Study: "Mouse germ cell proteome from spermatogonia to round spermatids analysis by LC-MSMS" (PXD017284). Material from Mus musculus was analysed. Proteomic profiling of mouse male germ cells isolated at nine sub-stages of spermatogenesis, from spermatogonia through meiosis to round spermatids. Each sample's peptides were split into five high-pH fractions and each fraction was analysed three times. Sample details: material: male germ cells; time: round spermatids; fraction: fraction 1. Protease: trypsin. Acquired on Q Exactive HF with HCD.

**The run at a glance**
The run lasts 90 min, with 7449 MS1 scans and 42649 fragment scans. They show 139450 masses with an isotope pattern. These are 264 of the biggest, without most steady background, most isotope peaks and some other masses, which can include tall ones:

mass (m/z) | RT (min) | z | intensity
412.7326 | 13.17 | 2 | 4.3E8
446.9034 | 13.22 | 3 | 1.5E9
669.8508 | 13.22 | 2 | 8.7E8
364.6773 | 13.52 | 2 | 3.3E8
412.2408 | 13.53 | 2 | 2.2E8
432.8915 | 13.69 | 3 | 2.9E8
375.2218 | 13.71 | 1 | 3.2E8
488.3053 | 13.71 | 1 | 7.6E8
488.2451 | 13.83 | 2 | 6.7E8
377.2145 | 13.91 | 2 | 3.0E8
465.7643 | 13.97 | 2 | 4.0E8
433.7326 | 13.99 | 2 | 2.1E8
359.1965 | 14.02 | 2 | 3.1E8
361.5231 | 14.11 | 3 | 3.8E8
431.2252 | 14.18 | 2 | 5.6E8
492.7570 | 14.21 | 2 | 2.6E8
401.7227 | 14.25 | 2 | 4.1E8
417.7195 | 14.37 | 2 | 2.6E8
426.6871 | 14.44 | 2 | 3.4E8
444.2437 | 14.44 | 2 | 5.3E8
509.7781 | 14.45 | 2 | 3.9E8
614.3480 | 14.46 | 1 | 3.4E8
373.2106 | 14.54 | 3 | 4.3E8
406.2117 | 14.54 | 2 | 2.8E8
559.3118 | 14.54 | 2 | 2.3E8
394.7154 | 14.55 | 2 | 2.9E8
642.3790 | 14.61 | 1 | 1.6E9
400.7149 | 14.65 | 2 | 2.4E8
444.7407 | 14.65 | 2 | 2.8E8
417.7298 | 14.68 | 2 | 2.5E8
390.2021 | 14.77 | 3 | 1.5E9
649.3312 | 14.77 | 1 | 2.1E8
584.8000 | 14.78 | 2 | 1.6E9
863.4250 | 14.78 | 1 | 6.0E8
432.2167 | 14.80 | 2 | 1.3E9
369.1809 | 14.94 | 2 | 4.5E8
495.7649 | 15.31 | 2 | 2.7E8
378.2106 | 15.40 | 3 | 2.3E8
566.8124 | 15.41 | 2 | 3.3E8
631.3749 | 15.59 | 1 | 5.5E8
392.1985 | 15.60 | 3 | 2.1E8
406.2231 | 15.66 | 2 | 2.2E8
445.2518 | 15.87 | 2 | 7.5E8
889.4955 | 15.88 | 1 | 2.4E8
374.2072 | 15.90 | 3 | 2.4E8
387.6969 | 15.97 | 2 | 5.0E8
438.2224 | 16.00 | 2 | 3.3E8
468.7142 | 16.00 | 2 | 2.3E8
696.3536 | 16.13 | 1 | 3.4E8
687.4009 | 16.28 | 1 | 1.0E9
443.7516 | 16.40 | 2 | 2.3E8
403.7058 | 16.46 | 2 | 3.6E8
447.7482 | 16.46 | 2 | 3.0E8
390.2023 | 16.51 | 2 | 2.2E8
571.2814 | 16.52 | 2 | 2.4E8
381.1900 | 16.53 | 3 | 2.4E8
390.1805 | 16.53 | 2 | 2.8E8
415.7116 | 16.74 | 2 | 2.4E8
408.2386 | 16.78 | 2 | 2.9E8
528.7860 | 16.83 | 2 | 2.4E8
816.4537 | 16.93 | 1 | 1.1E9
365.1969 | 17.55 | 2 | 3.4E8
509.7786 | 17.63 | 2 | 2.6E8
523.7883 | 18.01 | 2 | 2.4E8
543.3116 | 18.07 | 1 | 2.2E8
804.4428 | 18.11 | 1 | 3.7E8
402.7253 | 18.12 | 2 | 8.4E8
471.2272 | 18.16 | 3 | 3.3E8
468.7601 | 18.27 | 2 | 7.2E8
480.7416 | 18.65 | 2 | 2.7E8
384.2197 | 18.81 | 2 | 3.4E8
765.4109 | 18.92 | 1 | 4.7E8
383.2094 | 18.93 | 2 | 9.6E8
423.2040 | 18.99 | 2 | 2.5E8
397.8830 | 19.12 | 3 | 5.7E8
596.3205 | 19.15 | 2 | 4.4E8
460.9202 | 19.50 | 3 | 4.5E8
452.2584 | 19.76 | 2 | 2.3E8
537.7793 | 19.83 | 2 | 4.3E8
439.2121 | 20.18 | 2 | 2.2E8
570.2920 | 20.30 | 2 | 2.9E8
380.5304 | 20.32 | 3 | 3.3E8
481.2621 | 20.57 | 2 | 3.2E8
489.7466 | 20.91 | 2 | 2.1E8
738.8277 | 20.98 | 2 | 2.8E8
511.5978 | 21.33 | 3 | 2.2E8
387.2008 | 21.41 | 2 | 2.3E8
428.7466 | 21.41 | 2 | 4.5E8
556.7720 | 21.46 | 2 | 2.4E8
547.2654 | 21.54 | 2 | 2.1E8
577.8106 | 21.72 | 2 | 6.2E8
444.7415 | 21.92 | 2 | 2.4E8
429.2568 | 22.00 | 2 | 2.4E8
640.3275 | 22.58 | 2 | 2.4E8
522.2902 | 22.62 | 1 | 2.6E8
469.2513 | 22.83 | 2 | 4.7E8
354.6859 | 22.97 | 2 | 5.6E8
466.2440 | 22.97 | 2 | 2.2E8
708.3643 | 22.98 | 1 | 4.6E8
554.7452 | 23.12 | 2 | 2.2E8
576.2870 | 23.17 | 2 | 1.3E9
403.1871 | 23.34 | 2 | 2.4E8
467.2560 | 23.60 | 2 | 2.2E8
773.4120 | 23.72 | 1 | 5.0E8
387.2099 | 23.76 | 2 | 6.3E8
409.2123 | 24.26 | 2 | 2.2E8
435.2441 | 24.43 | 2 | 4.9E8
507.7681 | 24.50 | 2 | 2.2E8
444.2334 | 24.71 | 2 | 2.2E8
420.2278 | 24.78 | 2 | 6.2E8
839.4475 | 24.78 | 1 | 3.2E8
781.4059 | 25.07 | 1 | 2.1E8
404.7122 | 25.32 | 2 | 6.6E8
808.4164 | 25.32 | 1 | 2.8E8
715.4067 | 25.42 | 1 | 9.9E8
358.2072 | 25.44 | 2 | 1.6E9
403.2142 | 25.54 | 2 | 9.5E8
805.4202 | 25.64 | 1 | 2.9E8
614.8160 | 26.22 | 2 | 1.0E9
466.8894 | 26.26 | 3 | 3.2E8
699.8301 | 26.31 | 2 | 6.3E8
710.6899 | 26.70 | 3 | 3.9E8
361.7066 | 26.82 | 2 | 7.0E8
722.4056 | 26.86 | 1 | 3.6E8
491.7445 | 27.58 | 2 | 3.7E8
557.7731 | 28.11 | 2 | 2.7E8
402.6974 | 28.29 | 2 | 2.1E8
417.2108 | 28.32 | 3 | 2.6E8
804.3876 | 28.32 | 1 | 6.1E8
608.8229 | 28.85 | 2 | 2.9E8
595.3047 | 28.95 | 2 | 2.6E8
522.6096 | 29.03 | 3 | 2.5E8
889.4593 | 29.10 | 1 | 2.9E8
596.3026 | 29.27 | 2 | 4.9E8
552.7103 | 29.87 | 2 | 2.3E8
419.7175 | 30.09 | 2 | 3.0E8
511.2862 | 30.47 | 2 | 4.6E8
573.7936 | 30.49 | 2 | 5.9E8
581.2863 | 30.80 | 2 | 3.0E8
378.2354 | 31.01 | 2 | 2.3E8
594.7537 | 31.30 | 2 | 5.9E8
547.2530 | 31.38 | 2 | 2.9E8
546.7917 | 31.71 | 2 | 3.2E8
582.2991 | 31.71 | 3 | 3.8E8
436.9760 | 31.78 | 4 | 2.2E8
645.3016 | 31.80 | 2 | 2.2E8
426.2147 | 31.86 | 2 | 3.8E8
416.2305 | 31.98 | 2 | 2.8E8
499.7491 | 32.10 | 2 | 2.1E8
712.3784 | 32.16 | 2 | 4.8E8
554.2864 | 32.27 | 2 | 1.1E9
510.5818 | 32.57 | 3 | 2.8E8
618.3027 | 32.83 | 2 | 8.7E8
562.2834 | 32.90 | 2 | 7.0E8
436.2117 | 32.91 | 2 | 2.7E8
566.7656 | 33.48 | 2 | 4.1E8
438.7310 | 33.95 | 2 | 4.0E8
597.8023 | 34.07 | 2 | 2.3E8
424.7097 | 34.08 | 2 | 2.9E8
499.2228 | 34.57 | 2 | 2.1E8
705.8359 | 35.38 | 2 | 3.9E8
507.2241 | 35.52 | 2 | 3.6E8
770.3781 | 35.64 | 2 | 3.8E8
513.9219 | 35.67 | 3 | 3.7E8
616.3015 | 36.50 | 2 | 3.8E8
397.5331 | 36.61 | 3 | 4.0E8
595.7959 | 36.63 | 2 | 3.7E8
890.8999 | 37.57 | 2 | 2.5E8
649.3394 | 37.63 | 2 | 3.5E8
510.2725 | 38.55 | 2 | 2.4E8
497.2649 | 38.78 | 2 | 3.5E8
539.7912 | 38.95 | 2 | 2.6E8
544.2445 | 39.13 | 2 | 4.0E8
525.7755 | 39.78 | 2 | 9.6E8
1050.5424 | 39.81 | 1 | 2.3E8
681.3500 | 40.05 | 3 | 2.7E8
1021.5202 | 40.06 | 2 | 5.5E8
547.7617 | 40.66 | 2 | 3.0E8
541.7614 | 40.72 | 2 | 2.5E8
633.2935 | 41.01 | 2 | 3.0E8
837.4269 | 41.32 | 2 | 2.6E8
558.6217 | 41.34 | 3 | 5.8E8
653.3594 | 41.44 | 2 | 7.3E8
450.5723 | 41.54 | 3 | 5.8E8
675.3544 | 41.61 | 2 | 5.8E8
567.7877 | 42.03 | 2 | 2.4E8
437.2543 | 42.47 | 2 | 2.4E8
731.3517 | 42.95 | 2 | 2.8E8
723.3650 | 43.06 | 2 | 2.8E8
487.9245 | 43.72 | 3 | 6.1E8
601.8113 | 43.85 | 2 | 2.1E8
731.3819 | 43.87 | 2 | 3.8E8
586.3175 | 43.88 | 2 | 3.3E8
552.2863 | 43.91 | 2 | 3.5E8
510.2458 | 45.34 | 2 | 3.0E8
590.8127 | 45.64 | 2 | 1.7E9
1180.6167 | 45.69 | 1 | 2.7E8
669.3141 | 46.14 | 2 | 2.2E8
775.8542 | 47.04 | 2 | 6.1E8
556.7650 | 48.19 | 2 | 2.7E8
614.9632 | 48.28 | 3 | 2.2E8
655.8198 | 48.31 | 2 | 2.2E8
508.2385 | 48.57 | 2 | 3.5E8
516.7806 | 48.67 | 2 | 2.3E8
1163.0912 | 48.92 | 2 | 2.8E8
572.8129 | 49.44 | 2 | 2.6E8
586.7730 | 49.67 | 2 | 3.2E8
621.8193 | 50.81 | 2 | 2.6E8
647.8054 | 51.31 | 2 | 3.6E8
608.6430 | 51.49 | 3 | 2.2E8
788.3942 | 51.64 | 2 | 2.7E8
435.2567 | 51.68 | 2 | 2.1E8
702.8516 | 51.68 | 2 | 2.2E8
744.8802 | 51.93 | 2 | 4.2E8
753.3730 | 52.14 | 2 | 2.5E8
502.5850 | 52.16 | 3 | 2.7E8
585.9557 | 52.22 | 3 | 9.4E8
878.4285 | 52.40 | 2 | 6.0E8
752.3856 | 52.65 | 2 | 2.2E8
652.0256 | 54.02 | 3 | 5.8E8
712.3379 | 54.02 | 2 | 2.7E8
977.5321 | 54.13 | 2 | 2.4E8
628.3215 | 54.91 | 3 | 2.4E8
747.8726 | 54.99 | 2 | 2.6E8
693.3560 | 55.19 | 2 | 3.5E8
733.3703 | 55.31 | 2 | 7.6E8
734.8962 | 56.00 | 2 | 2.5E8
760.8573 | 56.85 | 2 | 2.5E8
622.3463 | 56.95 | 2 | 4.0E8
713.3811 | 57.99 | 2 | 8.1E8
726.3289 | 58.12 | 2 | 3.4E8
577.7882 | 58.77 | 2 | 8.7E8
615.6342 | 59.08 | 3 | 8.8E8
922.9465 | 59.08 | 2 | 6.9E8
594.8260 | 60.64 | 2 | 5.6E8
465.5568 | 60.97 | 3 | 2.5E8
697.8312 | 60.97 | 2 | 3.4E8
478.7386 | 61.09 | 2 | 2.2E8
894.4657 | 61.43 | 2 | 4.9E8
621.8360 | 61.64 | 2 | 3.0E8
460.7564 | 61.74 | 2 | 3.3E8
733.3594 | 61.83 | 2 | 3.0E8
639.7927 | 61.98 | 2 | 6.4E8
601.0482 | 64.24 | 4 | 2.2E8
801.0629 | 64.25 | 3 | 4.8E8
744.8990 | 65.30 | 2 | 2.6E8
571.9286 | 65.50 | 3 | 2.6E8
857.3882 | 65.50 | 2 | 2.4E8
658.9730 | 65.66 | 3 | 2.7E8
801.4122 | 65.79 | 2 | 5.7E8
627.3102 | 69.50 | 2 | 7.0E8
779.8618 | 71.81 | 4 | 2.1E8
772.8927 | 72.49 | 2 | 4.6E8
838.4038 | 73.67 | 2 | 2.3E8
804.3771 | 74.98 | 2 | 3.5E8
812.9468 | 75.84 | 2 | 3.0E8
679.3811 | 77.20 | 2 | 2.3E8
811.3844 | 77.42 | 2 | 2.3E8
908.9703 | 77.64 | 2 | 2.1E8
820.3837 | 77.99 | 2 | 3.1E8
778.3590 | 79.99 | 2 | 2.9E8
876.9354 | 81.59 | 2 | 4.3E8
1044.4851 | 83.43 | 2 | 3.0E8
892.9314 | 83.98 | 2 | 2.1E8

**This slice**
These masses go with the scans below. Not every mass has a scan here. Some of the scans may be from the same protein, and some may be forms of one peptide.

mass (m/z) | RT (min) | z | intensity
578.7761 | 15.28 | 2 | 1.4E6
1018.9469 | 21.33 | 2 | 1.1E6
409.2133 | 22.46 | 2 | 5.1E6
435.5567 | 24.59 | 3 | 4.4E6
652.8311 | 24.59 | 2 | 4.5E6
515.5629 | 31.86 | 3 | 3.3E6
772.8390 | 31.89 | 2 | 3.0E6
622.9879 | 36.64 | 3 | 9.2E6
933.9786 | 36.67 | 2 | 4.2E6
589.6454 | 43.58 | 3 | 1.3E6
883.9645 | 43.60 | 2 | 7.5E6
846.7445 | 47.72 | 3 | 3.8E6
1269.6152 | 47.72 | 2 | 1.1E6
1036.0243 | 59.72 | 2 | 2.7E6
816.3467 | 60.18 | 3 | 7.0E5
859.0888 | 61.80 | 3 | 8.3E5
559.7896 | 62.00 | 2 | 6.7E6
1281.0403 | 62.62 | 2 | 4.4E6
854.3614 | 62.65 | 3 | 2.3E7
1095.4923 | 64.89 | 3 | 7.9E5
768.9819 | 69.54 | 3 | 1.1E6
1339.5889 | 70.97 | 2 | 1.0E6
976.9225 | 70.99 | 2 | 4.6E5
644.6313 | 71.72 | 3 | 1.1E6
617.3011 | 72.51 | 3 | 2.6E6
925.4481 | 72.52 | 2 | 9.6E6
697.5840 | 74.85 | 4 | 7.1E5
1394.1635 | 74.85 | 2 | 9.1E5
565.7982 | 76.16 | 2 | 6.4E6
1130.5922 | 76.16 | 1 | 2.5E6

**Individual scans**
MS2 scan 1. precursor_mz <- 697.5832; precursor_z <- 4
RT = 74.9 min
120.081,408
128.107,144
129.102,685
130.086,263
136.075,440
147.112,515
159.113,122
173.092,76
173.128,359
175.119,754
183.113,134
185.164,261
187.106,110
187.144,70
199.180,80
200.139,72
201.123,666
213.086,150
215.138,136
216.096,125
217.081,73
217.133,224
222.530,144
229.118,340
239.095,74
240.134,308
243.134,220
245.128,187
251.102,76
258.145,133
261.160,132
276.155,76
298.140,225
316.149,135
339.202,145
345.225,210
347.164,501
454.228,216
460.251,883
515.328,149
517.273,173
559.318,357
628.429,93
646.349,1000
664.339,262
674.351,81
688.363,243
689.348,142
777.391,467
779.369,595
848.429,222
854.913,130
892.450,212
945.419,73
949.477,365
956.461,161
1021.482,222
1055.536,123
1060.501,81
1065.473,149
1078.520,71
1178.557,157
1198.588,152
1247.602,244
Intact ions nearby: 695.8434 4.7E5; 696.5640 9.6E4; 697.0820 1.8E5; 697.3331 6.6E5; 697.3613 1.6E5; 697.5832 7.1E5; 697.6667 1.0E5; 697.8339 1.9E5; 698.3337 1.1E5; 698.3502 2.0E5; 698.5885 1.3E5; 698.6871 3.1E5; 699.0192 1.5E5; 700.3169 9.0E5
Peak identities: {"y1": 175.119, "y3": 347.164, "y4": 460.251, "y5": 559.318, "y6": 646.349, "y7": 777.391, "y8": 848.429, "y9": 949.477, "y10": 1078.520, "b2": 201.123, "b3": 316.149, "b9": 1065.473, "b10": 1178.557, "y10-H2O": 1060.501, "b2-H2O": 183.113, "b3-H2O": 298.140, "a2": 173.128, "int. SV-CO": 159.113, "int. TA": 173.092, "int. SV": 187.106, "int. EI-CO": 215.138, "int. QS": 216.096, "int. TD": 217.081, "int. EK-H2O": 240.134, "int. EI": 243.134, "int. EK": 258.145, "Imm-Y": 136.075}
Assignment: VTDYAEEKEIQSSNLETAMSVIGDR selected as M+2
Assignment confidence: probable, 95%

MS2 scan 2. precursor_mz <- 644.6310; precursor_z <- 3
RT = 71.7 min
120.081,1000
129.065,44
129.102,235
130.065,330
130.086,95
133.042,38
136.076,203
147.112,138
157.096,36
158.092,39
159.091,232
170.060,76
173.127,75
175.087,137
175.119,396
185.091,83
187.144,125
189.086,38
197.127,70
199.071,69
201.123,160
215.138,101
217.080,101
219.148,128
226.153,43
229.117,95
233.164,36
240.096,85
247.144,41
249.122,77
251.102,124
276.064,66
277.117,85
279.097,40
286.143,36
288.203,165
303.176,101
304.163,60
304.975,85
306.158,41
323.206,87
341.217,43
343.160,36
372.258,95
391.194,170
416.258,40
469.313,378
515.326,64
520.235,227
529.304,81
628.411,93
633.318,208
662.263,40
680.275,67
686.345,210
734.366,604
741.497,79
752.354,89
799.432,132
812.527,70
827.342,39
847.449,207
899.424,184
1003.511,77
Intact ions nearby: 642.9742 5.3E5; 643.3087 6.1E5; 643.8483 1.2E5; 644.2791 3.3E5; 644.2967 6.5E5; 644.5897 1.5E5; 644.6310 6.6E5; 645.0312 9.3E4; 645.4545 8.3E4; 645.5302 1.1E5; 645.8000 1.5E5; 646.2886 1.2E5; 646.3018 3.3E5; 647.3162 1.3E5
Peak identities: {"y1": 175.119, "y2": 304.163, "y3": 391.194, "y4": 520.235, "y5": 633.318, "y6": 734.366, "y7": 847.449, "b2": 247.144, "b6": 680.275, "b7": 827.342, "y1-NH3": 158.092, "b6-H2O": 662.263, "a2": 219.148, "Imm-F": 120.081, "Imm-C(cam)": 133.042}
Assignment: FVC[+57.0215]DSAFEQITLESER selected as M+1
Assignment confidence: secure, 99%

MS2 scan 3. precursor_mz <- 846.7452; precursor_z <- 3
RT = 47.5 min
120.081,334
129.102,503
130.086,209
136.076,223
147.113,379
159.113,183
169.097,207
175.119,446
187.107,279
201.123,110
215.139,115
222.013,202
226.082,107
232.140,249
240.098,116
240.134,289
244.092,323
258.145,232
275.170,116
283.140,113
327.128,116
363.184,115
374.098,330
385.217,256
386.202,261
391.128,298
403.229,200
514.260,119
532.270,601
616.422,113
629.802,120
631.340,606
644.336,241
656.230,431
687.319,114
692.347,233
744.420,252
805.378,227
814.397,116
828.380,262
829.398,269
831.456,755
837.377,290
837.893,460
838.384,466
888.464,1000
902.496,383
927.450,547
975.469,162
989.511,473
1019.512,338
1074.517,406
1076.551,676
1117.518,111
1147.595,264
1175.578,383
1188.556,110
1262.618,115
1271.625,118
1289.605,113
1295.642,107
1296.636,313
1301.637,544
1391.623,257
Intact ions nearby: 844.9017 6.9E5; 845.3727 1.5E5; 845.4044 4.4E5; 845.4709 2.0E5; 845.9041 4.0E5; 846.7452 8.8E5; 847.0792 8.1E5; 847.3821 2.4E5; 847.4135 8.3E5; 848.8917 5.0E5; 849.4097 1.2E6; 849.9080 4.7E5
Peak identities: {"y1": 147.113, "y2": 275.170, "y3": 403.229, "y4": 532.270, "y5": 631.340, "y6": 744.420, "y7": 831.456, "y8": 902.496, "y10": 1076.551, "y11": 1147.595, "y12": 1262.618, "b2": 187.107, "b3": 258.145, "b6": 644.336, "b9": 927.450, "b10": 1074.517, "b11": 1175.578, "y1-H2O": 129.102, "y1-NH3": 130.086, "y3-H2O": 385.217, "y3-NH3": 386.202, "y4-H2O": 514.260, "b2-H2O": 169.097, "b3-H2O": 240.134, "b12-H2O++": 629.802, "b13-H2O++": 687.319, "a2": 159.113, "int. SL": 201.123, "Imm-F": 120.081}
Assignment: VSATERPADFTTDASSASLVEQQK
Assignment confidence: secure, 99%

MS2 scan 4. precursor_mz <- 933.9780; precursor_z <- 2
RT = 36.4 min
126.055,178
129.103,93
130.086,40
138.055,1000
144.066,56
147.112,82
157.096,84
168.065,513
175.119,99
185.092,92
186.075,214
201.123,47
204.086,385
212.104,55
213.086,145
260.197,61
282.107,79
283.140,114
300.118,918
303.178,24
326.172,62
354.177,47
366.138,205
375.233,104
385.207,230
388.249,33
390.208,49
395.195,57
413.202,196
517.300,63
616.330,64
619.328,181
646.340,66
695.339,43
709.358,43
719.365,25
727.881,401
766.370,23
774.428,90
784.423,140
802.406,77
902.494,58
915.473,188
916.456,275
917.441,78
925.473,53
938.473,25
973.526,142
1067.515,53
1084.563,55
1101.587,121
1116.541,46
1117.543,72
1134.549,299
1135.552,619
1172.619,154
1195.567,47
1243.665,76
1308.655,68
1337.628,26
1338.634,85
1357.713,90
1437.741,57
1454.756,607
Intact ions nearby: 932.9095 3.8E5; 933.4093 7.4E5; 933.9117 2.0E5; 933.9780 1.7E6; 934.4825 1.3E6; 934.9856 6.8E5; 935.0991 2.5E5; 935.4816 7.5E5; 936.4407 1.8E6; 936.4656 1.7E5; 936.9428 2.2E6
Peak identities: {"y1": 147.112, "y2": 260.197, "y3": 388.249, "y4": 517.300, "y5": 646.340, "y6": 774.428, "y7": 902.494, "y8": 973.526, "y9": 1101.587, "y10": 1172.619, "y11": 1243.665, "y12": 1357.713, "y13": 1454.756, "y13++": 727.881, "y14++": 784.423, "b2": 185.092, "b3": 300.118, "b4": 413.202, "b7": 695.339, "b8": 766.370, "y1-H2O": 129.103, "y1-NH3": 130.086, "y9-NH3": 1084.563, "y13-NH3": 1437.741, "y13-NH3++": 719.365, "b3-H2O": 282.107, "b4-H2O": 395.195, "a2": 157.096, "a4": 385.207, "precursor-NH3++": 925.473, "int. PNA": 283.140, "int. PDL": 326.172, "int. PNAA": 354.177}
Assignment: SPDLPNAAQAQKEEQLK
Assignment confidence: secure, 99%

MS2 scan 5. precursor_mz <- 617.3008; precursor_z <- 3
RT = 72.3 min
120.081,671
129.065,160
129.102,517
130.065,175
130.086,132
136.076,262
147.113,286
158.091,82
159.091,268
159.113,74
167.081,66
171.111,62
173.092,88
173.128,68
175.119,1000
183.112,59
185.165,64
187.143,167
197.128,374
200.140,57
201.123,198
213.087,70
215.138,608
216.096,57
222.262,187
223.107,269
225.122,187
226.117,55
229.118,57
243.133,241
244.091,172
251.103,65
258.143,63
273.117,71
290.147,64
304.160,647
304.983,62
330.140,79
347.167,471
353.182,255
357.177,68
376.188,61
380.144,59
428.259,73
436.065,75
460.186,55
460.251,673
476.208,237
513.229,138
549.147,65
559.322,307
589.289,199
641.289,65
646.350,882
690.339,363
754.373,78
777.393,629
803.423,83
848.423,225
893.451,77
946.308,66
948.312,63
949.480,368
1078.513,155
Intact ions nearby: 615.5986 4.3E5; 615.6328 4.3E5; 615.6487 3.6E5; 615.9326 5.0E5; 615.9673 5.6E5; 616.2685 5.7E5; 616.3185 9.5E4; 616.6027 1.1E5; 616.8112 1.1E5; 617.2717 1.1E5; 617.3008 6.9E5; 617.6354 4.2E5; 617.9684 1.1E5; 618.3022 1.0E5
Peak identities: {"y1": 175.119, "y2": 290.147, "y3": 347.167, "y4": 460.251, "y5": 559.322, "y6": 646.350, "y7": 777.393, "y8": 848.423, "y9": 949.480, "y10": 1078.513, "b2": 243.133, "y1-NH3": 158.091, "y2-NH3": 273.117, "y3-NH3": 330.140, "b2-H2O": 225.122, "b3-H2O": 353.182, "b6-H2O": 641.289, "b7-H2O": 754.373, "a2": 215.138, "int. IG": 171.111, "int. TA": 173.092, "int. QS": 216.096, "int. NLE": 357.177}
Assignment: EIQSSNLETAMSVIGDR
Assignment confidence: secure, 99%

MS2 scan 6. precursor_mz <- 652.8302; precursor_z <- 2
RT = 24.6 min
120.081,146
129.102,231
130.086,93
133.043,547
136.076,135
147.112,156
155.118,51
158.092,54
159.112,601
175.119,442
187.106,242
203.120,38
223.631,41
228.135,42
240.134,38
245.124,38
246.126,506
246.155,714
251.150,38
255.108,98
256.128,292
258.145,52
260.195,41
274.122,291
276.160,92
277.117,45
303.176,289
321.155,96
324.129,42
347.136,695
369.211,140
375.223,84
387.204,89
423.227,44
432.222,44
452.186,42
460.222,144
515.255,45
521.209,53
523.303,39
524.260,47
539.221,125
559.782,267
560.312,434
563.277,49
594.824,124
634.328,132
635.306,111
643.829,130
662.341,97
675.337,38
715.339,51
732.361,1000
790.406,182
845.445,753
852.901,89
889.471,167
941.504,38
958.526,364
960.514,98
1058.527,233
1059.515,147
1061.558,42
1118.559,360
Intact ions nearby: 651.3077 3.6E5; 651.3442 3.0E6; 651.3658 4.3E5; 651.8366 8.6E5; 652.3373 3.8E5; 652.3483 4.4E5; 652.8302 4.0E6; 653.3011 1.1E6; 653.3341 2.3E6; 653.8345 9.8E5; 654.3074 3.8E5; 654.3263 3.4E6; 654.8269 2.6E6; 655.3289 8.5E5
Peak identities: {"y1": 175.119, "y2": 303.176, "y3": 432.222, "y4": 560.312, "y5": 675.337, "y6": 732.361, "y7": 845.445, "y7++": 423.227, "y8": 958.526, "y9": 1118.559, "y9++": 559.782, "b2": 187.106, "b3": 347.136, "b4": 460.222, "y1-NH3": 158.092, "y6-NH3": 715.339, "y8-NH3": 941.504, "a2": 159.112, "precursor-H2O++": 643.829, "int. KE-H2O": 240.134, "int. C[+57.0215]L-CO": 246.126, "int. KE": 258.145, "int. C[+57.0215]L": 274.122, "int. C[+57.0215]LI": 387.204, "Imm-C(cam)": 133.043}
Assignment: SVC[+57.0215]LIGDKEQR
Assignment confidence: secure, 99%

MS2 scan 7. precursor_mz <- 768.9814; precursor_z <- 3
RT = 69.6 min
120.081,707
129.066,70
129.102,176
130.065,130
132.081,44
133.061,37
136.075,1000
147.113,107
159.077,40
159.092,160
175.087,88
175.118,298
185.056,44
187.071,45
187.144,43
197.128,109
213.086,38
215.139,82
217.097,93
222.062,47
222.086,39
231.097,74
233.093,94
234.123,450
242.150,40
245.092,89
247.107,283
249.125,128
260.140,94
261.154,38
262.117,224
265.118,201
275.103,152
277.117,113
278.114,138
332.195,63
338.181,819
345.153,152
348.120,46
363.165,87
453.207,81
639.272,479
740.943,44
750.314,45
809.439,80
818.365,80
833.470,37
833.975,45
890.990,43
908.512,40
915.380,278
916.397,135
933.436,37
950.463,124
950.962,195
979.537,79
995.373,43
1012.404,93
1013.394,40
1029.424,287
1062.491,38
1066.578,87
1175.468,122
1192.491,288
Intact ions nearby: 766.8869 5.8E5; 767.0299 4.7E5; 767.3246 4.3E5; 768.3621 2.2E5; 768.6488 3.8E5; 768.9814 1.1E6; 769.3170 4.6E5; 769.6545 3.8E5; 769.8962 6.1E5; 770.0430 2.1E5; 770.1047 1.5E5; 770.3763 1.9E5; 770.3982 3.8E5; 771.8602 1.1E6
Peak identities: {"y1": 175.118, "y2": 338.181, "y3": 453.207, "y5": 639.272, "y7": 915.380, "y8": 1029.424, "y9": 1192.491, "b2": 262.117, "b3": 363.165, "b9": 1013.394, "y8-NH3": 1012.404, "y9-NH3": 1175.468, "b2-NH3": 245.092, "b3-H2O": 345.153, "b9-H2O": 995.373, "a2": 234.123, "int. EG-CO": 159.077, "int. EG": 187.071, "int. TE-H2O": 213.086, "int. TE": 231.097, "int. TM": 233.093, "int. FT": 249.125, "int. FE": 277.117, "int. YN": 278.114, "int. TMD": 348.120, "Imm-F": 120.081, "Imm-Y": 136.075}
Assignment: NFTMDTESSVYNFEGEDYR selected as M+1
Assignment confidence: secure, 99%

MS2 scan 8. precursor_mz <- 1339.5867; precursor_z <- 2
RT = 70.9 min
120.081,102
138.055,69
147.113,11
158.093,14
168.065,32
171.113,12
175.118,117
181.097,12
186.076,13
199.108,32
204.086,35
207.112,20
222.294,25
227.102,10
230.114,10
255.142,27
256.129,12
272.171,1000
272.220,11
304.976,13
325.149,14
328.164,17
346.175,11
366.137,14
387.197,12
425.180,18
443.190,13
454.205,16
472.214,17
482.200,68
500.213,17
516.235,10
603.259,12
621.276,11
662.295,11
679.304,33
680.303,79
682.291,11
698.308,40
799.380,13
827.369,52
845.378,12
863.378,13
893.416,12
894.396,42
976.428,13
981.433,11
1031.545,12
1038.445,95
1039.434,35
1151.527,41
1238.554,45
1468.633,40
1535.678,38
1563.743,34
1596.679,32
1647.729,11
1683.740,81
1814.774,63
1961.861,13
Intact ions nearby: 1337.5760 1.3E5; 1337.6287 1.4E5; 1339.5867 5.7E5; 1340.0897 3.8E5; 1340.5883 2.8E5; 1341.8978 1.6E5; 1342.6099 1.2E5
Peak identities: {"y1": 175.118, "y2": 272.171, "y3": 387.197, "y4": 516.235, "y5": 679.304, "y7": 894.396, "y8": 981.433, "y9": 1038.445, "y10": 1151.527, "y11": 1238.554, "y13": 1468.633, "y15": 1683.740, "y16": 1814.774, "y17": 1961.861, "b2": 227.102, "b8": 863.378, "y1-NH3": 158.093, "y2-NH3": 255.142, "b4-H2O": 443.190, "b5-H2O": 500.213, "b7-H2O": 698.308, "b8-H2O": 845.378, "b9-H2O": 976.428, "a2": 199.108, "a3": 346.175, "int. LG": 171.113, "int. GPT": 256.129, "Imm-F": 120.081, "y5 M+1": 680.303}
Assignment: EPFSGPTFMSQETSLGSSQYEDPR selected as M+1
Assignment confidence: secure, 99%

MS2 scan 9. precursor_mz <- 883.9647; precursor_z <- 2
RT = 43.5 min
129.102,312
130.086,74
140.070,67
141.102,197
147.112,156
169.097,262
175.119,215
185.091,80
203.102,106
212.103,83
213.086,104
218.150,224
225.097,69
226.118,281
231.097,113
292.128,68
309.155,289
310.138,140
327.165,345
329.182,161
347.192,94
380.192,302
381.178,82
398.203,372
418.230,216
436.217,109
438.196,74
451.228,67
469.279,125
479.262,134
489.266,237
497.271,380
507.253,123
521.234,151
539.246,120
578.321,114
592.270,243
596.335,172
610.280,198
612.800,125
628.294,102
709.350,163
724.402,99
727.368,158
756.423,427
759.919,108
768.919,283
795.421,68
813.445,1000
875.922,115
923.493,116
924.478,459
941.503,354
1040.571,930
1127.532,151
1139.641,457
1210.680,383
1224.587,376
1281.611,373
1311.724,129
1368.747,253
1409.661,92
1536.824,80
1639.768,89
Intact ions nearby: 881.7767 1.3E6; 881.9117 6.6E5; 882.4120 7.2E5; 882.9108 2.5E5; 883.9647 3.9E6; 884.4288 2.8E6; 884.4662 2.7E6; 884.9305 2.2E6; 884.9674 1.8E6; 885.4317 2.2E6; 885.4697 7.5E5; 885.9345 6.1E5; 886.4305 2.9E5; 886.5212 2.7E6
Peak identities: {"y1": 147.112, "y2": 218.150, "y3": 347.192, "y4": 418.230, "y5": 489.266, "y8": 756.423, "y9": 813.445, "y10": 941.503, "y11": 1040.571, "y12": 1139.641, "y13": 1210.680, "y14": 1311.724, "y15": 1368.747, "y17": 1536.824, "y17++": 768.919, "b2": 231.097, "b7": 628.294, "b8": 727.368, "y1-H2O": 129.102, "y1-NH3": 130.086, "y3-H2O": 329.182, "y10-H2O": 923.493, "y10-NH3": 924.478, "y17-H2O++": 759.919, "b2-H2O": 213.086, "b3-H2O": 310.138, "b4-H2O": 381.178, "b5-H2O": 438.196, "b6-H2O": 539.246, "b7-H2O": 610.280, "b8-H2O": 709.350, "a2": 203.102, "int. PA-CO": 141.102, "int. PA": 169.097, "int. GPG": 212.103, "int. PAG": 226.118, "int. TPAG": 327.165, "int. PAGTA": 398.203, "int. PAGTAV": 497.271}
Assignment: ETPAGTAVVQGPGLAAEAK
Assignment confidence: secure, 99%
Likely also present: KTEQGPPSSEYIFER (2+), giving y1 175.119, y3 451.228, y9 1127.532, y10 1224.587, y11 1281.611, y12 1409.661, y14 1639.768

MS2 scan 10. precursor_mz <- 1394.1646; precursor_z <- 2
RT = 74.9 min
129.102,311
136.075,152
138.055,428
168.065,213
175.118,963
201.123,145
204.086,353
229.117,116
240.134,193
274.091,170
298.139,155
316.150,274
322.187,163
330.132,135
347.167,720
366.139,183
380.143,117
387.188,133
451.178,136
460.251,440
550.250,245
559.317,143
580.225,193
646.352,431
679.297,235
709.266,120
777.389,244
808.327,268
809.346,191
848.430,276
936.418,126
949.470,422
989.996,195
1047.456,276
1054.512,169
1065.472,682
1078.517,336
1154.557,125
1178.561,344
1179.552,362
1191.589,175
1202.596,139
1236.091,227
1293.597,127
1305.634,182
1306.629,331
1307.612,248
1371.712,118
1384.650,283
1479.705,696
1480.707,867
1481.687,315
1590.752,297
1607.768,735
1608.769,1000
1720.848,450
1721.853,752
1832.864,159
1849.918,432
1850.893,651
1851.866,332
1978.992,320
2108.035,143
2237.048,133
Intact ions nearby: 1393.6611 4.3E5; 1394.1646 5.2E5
Peak identities: {"y1": 175.118, "y3": 347.167, "y4": 460.251, "y5": 559.317, "y6": 646.352, "y7": 777.389, "y8": 848.430, "y9": 949.470, "y10": 1078.517, "y11": 1191.589, "y12": 1305.634, "y14": 1479.705, "y15": 1608.769, "y16": 1721.853, "y17": 1850.893, "y18": 1978.992, "y18++": 989.996, "y19": 2108.035, "y19++": 1054.512, "y20": 2237.048, "y21++": 1154.557, "y22++": 1236.091, "y23++": 1293.597, "b2": 201.123, "b3": 316.150, "b5": 550.250, "b6": 679.297, "b7": 808.327, "b8": 936.418, "b9": 1065.472, "b10": 1178.561, "b11": 1307.612, "b13": 1481.687, "y15-H2O": 1590.752, "y17-H2O": 1832.864, "b3-H2O": 298.139, "b9-H2O": 1047.456, "precursor-H2O++": 1384.650, "int. AEE": 330.132, "int. TDY": 380.143, "int. EEK": 387.188, "int. TDYA": 451.178, "Imm-Y": 136.075, "y12 M+1": 1306.629, "y14 M+1": 1480.707}
Assignment: VTDYAEEKEIQ[+0.9840]SSNLETAMSVIGDR selected as M+1
Assignment confidence: uncertain, 60%
Competing matches: VTDYAEEKEIQSSN[+0.9840]LETAMSVIGDR selected as M+1 - outside chance, 25%

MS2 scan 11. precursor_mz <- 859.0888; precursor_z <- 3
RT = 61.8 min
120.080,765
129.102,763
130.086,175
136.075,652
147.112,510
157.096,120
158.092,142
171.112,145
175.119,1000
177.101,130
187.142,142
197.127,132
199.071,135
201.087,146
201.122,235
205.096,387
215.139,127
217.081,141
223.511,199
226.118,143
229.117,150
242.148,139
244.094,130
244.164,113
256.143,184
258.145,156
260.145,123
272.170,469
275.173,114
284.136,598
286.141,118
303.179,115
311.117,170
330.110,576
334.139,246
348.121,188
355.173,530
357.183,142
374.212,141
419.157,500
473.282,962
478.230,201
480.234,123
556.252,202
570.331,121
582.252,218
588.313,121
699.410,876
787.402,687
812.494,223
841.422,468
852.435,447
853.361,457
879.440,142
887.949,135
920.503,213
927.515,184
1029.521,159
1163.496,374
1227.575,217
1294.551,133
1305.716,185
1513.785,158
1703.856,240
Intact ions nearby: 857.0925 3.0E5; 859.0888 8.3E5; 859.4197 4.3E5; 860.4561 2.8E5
Peak identities: {"y1": 147.112, "y2": 275.173, "y11": 1305.716, "y15": 1703.856, "y15++": 852.435, "y16++": 887.949, "y18++": 1029.521, "b2": 217.081, "b3": 348.121, "b4": 419.157, "y1-H2O": 129.102, "y1-NH3": 130.086, "y2-NH3": 258.145, "y16-NH3++": 879.440, "b2-H2O": 199.071, "b3-H2O": 330.110, "int. APG": 226.118, "int. PWA": 355.173}
Assignment: ESMAVPWAPGEN[+0.9840]AVLRPEHDIQK
Assignment confidence: probable, 85%

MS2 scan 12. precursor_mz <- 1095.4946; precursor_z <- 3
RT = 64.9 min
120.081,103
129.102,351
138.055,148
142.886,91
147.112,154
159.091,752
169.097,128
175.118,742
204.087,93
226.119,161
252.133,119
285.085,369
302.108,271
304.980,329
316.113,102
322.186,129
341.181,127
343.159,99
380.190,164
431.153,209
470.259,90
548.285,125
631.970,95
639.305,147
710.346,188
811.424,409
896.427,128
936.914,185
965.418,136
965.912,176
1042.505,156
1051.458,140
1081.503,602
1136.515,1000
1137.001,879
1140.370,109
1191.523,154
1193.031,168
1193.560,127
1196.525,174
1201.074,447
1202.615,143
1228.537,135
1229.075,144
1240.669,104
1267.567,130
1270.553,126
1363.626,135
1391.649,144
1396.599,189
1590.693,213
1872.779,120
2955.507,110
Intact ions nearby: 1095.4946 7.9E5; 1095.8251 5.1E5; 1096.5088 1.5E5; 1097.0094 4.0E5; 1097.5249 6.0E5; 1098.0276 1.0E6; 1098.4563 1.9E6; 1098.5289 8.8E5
Peak identities: {"y1": 175.118, "y2": 322.186, "y3++": 226.119, "y5": 639.305, "y6": 710.346, "y7": 896.427, "y9": 1081.503, "y10": 1196.525, "y11": 1267.567, "y12": 1396.599, "y14": 1590.693, "y17++": 936.914, "y18++": 965.418, "y22++": 1136.515, "y23++": 1193.031, "y28++": 1391.649, "b2": 302.108, "b3": 431.153, "y25-NH3++": 1270.553, "int. PA": 169.097, "int. DEA": 316.113, "int. PATA": 341.181, "int. PSSA": 343.159, "Imm-F": 120.081, "Imm-W": 159.091, "y18++ M+1": 965.912}
Assignment: WDEAGPATALPSSAGPGQGHEADGQWATSEFR selected as M+1
Assignment confidence: secure, 99%

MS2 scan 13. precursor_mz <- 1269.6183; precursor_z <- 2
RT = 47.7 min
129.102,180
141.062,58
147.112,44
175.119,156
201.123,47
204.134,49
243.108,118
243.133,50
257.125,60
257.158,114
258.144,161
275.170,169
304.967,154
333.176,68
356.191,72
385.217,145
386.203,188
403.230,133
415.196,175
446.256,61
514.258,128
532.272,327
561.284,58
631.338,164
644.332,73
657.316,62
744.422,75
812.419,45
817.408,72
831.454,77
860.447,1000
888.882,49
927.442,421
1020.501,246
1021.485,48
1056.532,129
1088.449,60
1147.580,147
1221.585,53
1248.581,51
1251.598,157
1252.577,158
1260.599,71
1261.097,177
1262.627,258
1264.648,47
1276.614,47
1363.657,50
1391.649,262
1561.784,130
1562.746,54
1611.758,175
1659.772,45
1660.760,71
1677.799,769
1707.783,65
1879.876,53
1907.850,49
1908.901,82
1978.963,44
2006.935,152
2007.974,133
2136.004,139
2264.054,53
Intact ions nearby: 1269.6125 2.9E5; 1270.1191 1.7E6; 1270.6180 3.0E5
Same neutral mass as scan 3, at another charge and at about the same time. Recurring here: that scan's y2, y3, y4, y5, y6, y7, y11 and y12.
Peak identities: {"y1": 147.112, "y2": 275.170, "y3": 403.230, "y4": 532.272, "y5": 631.338, "y6": 744.422, "y7": 831.454, "y11": 1147.580, "y12": 1262.627, "y13": 1363.657, "y15": 1611.758, "b3": 258.144, "b6": 644.332, "b8": 812.419, "b9": 927.442, "b12": 1276.614, "b13": 1391.649, "b17": 1707.783, "b20": 2006.935, "b21": 2136.004, "b22": 2264.054, "y1-H2O": 129.102, "y2-H2O": 257.158, "y3-H2O": 385.217, "y3-NH3": 386.203, "y4-H2O": 514.258, "a20": 1978.963, "precursor-H2O++": 1260.599, "precursor-NH3++": 1261.097, "int. SL": 201.123, "int. QQ": 257.125}
Assignment: VSATERPADFTTDASSASLVEQQK
Assignment confidence: secure, 99%

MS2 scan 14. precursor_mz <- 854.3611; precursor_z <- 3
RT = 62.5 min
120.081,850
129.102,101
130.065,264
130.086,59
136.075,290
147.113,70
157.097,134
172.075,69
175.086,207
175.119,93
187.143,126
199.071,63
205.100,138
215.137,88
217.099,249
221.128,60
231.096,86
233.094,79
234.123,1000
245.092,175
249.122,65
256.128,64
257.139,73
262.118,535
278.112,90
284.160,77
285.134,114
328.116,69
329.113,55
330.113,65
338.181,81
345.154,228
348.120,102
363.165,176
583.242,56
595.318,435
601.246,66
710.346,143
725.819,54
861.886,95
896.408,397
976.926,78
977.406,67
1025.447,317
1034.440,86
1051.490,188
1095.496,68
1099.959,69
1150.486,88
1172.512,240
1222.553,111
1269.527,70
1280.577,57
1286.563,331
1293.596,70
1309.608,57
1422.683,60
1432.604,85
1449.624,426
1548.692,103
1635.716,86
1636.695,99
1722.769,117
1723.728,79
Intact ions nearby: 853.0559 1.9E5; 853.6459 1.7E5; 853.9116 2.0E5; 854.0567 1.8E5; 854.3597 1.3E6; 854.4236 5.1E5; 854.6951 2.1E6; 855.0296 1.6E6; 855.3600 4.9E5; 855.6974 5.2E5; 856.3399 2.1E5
Peak identities: {"y1": 147.113, "y4": 595.318, "y5": 710.346, "y7": 896.408, "y8": 1025.447, "y9": 1172.512, "y10": 1286.563, "y11": 1449.624, "y12": 1548.692, "y13": 1635.716, "y14": 1722.769, "y14++": 861.886, "y16++": 976.926, "y17++": 1034.440, "y18++": 1099.959, "y19++": 1150.486, "b2": 262.118, "b3": 363.165, "y1-H2O": 129.102, "y1-NH3": 130.086, "y10-NH3": 1269.527, "y11-NH3": 1432.604, "b2-NH3": 245.092, "b3-H2O": 345.154, "a2": 234.123, "int. TM-CO": 205.100, "int. FT-CO": 221.128, "int. TE": 231.096, "int. TM": 233.094, "int. FT": 249.122, "int. YN": 278.112, "int. TMD-H2O": 330.113, "int. TMD": 348.120, "Imm-F": 120.081, "Imm-Y": 136.075}
Assignment: NFTMDTESSVYNFEGEDYREK
Assignment confidence: secure, 99%

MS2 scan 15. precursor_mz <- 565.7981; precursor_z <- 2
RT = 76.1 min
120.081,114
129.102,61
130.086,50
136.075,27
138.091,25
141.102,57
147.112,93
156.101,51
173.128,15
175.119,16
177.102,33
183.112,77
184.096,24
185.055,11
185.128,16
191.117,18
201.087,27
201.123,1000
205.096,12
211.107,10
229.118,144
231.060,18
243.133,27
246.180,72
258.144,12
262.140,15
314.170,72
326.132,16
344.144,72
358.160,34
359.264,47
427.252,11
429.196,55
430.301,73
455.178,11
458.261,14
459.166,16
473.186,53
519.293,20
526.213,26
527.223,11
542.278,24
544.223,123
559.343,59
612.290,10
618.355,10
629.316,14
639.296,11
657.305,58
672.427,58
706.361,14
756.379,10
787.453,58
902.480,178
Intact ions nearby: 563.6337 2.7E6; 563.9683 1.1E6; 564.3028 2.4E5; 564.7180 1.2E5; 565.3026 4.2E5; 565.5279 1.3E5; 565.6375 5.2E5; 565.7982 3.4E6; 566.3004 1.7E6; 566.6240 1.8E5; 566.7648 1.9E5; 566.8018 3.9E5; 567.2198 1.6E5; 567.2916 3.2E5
Peak identities: {"y1": 147.112, "y2": 246.180, "y3": 359.264, "y4": 430.301, "y5": 559.343, "y6": 672.427, "y7": 787.453, "y8": 902.480, "b2": 229.118, "b3": 344.144, "b4": 459.166, "y1-H2O": 129.102, "y1-NH3": 130.086, "b2-H2O": 211.107, "b3-H2O": 326.132, "a2": 201.123, "int. AL": 185.128, "int. EA": 201.087, "int. DD": 231.060, "int. LE": 243.133, "int. LEA": 314.170, "int. DLE": 358.160, "int. LEAL": 427.252, "int. DLEA": 429.196, "int. DDLE": 473.186}
Assignment: DLDDLEALVK
Assignment confidence: secure, 99%

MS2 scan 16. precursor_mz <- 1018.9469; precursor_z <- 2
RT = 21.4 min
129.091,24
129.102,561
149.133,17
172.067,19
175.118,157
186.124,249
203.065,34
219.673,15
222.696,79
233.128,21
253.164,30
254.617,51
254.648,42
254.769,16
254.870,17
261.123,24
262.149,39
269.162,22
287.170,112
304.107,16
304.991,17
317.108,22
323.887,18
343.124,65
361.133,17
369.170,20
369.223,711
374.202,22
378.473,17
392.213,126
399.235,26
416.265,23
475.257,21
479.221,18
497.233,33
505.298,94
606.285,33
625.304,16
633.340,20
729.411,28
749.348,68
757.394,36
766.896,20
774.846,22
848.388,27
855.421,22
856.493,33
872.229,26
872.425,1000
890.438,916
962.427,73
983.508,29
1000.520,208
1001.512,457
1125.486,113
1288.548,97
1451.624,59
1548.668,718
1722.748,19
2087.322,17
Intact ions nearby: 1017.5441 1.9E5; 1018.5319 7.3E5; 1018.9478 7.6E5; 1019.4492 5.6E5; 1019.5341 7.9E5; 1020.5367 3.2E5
Peak identities: {"y1": 175.118, "y2": 262.149, "y5": 606.285, "y7": 848.388, "y8": 962.427, "y9": 1125.486, "y10": 1288.548, "y11": 1451.624, "y12": 1548.668, "y12++": 774.846, "b2": 203.065, "b4": 361.133, "b7": 749.348, "b4-H2O": 343.124, "int. TGK-H2O": 269.162, "int. TGK": 287.170}
Assignment: SDTGKPYYYNNQSQESR
Assignment confidence: secure, 99%

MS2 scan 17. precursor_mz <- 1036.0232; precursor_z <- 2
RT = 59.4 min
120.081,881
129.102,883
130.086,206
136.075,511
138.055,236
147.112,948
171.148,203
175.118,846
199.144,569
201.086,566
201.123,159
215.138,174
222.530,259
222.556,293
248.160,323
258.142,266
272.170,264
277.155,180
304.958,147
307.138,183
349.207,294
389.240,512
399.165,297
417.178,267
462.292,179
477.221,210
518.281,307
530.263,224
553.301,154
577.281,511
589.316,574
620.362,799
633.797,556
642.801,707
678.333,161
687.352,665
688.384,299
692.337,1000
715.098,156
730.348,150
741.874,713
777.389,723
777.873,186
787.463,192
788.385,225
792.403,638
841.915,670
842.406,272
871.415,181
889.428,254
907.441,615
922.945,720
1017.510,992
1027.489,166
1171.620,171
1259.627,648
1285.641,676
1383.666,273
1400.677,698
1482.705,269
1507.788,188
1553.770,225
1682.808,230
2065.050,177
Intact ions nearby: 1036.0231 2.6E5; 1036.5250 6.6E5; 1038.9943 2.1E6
Peak identities: {"y1": 147.112, "y3": 389.240, "y4": 518.281, "y5": 589.316, "y6": 688.384, "y7": 787.463, "b10++": 577.281, "b11++": 642.801, "b12": 1383.666, "b12++": 692.337, "b13++": 741.874, "b14": 1553.770, "b14++": 777.389, "b15": 1682.808, "b15++": 841.915, "y1-H2O": 129.102, "y1-NH3": 130.086, "y2-H2O": 258.142, "b11-H2O++": 633.797}
Assignment: NIDRETSHVTMVVAELEK
Assignment confidence: probable, 90%

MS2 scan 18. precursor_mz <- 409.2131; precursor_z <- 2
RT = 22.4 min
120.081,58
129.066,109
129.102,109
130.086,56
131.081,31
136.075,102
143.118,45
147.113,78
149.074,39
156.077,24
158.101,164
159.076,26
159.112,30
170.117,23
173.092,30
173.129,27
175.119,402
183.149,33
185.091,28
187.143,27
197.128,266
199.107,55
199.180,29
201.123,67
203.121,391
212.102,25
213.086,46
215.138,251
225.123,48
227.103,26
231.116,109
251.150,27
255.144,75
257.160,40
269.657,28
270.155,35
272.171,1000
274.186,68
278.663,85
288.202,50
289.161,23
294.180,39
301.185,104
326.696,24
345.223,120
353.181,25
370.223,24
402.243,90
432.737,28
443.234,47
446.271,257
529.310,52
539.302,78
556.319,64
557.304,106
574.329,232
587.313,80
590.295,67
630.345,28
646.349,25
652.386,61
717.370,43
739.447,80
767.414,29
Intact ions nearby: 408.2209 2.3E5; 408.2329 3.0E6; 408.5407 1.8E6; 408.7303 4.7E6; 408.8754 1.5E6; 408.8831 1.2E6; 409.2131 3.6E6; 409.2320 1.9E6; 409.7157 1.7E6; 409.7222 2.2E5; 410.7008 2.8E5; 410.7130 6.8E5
Peak identities: {"y1": 175.119, "y2": 272.171, "y5": 587.313, "b2": 231.116, "y2-NH3": 255.144, "a2": 203.121}
Assignment: MVVTDPR
Assignment confidence: probable, 85%

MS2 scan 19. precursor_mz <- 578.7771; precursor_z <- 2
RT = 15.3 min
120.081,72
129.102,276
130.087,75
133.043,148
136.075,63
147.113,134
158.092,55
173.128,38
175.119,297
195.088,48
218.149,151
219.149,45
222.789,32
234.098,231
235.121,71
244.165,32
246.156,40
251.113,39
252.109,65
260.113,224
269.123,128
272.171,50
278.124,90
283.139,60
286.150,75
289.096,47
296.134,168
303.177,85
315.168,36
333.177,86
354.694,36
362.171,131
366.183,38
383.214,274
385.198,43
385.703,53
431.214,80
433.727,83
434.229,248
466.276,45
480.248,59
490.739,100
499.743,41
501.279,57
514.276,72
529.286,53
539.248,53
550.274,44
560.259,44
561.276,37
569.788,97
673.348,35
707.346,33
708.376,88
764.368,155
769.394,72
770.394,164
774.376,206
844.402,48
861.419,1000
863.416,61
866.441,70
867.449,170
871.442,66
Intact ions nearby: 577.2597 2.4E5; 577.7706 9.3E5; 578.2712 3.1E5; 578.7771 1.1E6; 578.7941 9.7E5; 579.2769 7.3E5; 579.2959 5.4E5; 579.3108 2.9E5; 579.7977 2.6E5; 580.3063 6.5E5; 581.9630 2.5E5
Peak identities: {"y1": 175.119, "y2": 246.156, "y3": 303.177, "y6": 707.346, "y7": 764.368, "y8": 861.419, "y8++": 431.214, "y9++": 499.743, "b3": 296.134, "y1-NH3": 158.092, "y3-NH3": 286.150, "y5-H2O": 561.276, "y9-H2O++": 490.739, "b3-H2O": 278.124, "b6-H2O": 560.259, "int. PGQ": 283.139, "Imm-F": 120.081}
Assignment: GTHPGQFEGAR
Assignment confidence: secure, 99%
Likely also present: ERYPIDHAR (2+), giving y3 383.214, y6 708.376, b6 774.376, y7 871.442

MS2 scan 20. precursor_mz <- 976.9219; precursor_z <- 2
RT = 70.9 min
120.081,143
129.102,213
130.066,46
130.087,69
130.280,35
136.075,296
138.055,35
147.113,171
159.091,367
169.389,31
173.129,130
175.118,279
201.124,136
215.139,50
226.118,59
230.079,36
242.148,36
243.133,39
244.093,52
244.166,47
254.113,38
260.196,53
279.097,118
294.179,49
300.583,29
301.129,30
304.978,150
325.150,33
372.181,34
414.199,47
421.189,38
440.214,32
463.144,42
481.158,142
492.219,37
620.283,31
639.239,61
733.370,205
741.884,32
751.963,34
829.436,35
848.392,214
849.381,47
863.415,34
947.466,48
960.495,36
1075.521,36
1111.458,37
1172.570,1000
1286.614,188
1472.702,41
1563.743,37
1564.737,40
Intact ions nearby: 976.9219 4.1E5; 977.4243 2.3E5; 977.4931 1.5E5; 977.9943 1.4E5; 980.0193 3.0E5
Peak identities: {"y1": 175.118, "y3": 421.189, "y4": 492.219, "y5": 620.283, "y6": 733.370, "y7": 848.392, "y8": 947.466, "y9": 1075.521, "y10": 1172.570, "y11": 1286.614, "y12": 1472.702, "b2": 279.097, "b4": 481.158, "b4-H2O": 463.144, "int. PQ": 226.118, "int. WN": 301.129, "int. PQVD": 440.214, "Imm-Y": 136.075, "Imm-W": 159.091}
Assignment: YDSDWNPQVDLQAMDR
Assignment confidence: secure, 99%

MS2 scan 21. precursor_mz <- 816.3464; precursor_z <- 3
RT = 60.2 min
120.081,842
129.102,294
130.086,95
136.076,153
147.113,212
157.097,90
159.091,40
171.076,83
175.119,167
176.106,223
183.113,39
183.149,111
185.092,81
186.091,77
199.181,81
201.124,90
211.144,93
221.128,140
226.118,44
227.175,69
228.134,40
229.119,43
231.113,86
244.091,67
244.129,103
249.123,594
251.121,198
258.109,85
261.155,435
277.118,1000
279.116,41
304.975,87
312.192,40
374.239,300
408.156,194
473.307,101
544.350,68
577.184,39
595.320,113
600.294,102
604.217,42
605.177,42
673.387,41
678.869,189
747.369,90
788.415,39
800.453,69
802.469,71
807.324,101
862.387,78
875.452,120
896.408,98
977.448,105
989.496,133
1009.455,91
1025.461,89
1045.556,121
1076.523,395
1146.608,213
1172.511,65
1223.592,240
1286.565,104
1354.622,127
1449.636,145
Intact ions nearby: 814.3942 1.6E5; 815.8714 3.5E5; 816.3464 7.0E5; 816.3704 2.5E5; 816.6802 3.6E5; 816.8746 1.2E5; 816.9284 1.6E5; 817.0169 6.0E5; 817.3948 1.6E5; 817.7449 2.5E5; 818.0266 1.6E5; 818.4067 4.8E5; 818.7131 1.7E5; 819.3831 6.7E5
Relative to scan 14, the neutral mass is about 114.04 Da lighter. The peaks in common include that scan's y1, y4, y7, y8, y9, y10 and y11. Moved by the same mass: scan 14's b3 to 249.123 (b2 here).
Peak identities: {"y1": 147.113, "y4": 595.320, "y7": 896.408, "y8": 1025.461, "y9": 1172.511, "y10": 1286.565, "y11": 1449.636, "b2": 249.123, "y1-H2O": 129.102, "y1-NH3": 130.086, "b2-H2O": 231.113, "a2": 221.128, "Imm-F": 120.081, "Imm-Y": 136.076}
Assignment: FTMDTESSVYNFEGEDYREK
Assignment confidence: probable, 90%

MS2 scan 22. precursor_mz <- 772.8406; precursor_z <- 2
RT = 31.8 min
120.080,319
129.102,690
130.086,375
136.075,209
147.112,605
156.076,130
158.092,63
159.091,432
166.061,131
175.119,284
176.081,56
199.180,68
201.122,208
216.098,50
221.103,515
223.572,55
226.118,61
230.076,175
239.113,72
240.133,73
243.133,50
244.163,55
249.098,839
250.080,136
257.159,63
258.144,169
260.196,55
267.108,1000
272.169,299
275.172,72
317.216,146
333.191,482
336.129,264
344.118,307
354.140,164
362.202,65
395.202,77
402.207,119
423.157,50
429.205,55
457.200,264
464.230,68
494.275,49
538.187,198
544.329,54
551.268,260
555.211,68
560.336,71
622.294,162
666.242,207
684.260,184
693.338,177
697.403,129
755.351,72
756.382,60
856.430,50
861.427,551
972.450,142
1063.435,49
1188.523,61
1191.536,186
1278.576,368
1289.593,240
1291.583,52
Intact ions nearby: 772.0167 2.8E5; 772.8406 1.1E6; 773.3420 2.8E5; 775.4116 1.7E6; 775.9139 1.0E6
Peak identities: {"y1": 147.112, "y2": 333.191, "y3": 464.230, "y4": 551.268, "y5": 622.294, "y6": 693.338, "y8": 861.427, "y11": 1191.536, "y12": 1278.576, "b2": 267.108, "b3": 354.140, "b6": 684.260, "y1-H2O": 129.102, "y1-NH3": 130.086, "y9-NH3": 972.450, "b2-H2O": 249.098, "b3-H2O": 336.129, "b4-H2O": 423.157, "b5-H2O": 538.187, "b6-H2O": 666.242, "b11-H2O": 1063.435, "a2": 239.113, "int. QP": 226.118, "int. PAA": 240.133, "Imm-W": 159.091}
Assignment: EHSSDQPAAASMWK
Assignment confidence: secure, 99%

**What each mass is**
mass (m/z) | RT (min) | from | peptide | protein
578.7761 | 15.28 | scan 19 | GTHPGQFEGAR | Dido1
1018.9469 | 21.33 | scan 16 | SDTGKPYYYNNQSQESR | Prpf40b
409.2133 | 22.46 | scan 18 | MVVTDPR | Prpf40b
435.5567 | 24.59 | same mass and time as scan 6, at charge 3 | SVC[+57.0215]LIGDKEQR | Smarca5
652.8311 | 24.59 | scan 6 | SVC[+57.0215]LIGDKEQR | Smarca5
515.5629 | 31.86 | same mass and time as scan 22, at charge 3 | EHSSDQPAAASMWK | Maea
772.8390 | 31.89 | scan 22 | EHSSDQPAAASMWK | Maea
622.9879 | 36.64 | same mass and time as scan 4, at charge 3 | SPDLPNAAQAQKEEQLK | Smarca5
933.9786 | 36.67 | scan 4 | SPDLPNAAQAQKEEQLK | Smarca5
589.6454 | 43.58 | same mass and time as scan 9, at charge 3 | ETPAGTAVVQGPGLAAEAK | Dido1
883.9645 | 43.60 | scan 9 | ETPAGTAVVQGPGLAAEAK | Dido1
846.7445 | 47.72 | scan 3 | VSATERPADFTTDASSASLVEQQK | Dido1
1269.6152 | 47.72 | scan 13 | VSATERPADFTTDASSASLVEQQK | Dido1
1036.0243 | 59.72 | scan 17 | NIDRETSHVTMVVAELEK | Maea
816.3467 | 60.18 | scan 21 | FTMDTESSVYNFEGEDYREK | Smarca5
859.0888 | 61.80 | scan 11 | ESMAVPWAPGEN[+0.9840]AVLRPEHDIQK | Dido1
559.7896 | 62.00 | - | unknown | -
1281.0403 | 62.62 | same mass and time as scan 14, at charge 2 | NFTMDTESSVYNFEGEDYREK | Smarca5
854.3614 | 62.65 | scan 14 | NFTMDTESSVYNFEGEDYREK | Smarca5
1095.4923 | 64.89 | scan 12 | WDEAGPATALPSSAGPGQGHEADGQWATSEFR selected as M+1 | Dido1
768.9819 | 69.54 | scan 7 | NFTMDTESSVYNFEGEDYR selected as M+1 | Smarca5
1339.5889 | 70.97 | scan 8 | EPFSGPTFMSQETSLGSSQYEDPR selected as M+1 | Dido1
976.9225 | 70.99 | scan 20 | YDSDWNPQVDLQAMDR | Smarca5 (or a close relative)
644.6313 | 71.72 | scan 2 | FVC[+57.0215]DSAFEQITLESER selected as M+1 | Prpf40b
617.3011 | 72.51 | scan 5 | EIQSSNLETAMSVIGDR | Hypk
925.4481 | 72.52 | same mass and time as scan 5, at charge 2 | EIQSSNLETAMSVIGDR | Hypk
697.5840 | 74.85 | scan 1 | VTDYAEEKEIQSSNLETAMSVIGDR selected as M+2 | Hypk
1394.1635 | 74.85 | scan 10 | VTDYAEEKEIQ[+0.9840]SSNLETAMSVIGDR selected as M+1 (uncertain) | Hypk
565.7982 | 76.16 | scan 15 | DLDDLEALVK | Prpf40b
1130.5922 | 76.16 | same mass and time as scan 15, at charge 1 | DLDDLEALVK | Prpf40b

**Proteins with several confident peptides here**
- Scans 1, 5 and 10: 2 peptides of Huntingtin-interacting protein K (Hypk, Q9CR41). These scans cover residues 38-62 of its 121 residues.
- Scans 2, 15, 16 and 18: 4 peptides of Pre-mRNA-processing factor 40 homolog B (Prpf40b, Q80W14). These scans cover residues 144-160, 166-175, 304-310 and 657-672 of its 870 residues.
- Scans 3, 8, 9, 11, 12, 13 and 19: 6 peptides of Death-inducer obliterator 1 (Dido1, Q8C9B9). These scans cover residues 1446-1469, 1590-1631, 1693-1716, 1950-1960 and 2052-2083 of its 2256 residues.
- Scans 4, 6, 7, 14, 20 and 21: 6 peptides of SWI/SNF-related matrix-associated actin-dependent regulator of chromatin subfamily A member 5 (Smarca5, Q91ZW3). These scans cover residues 256-266, 576-591, 701-721 and 802-818 of its 1051 residues. 1 of the peptides could also come from a close relative.
- Scans 17 and 22: 2 peptides of E3 ubiquitin-protein transferase MAEA (Maea, Q4VC33). These scans cover residues 39-56 and 108-121 of its 396 residues.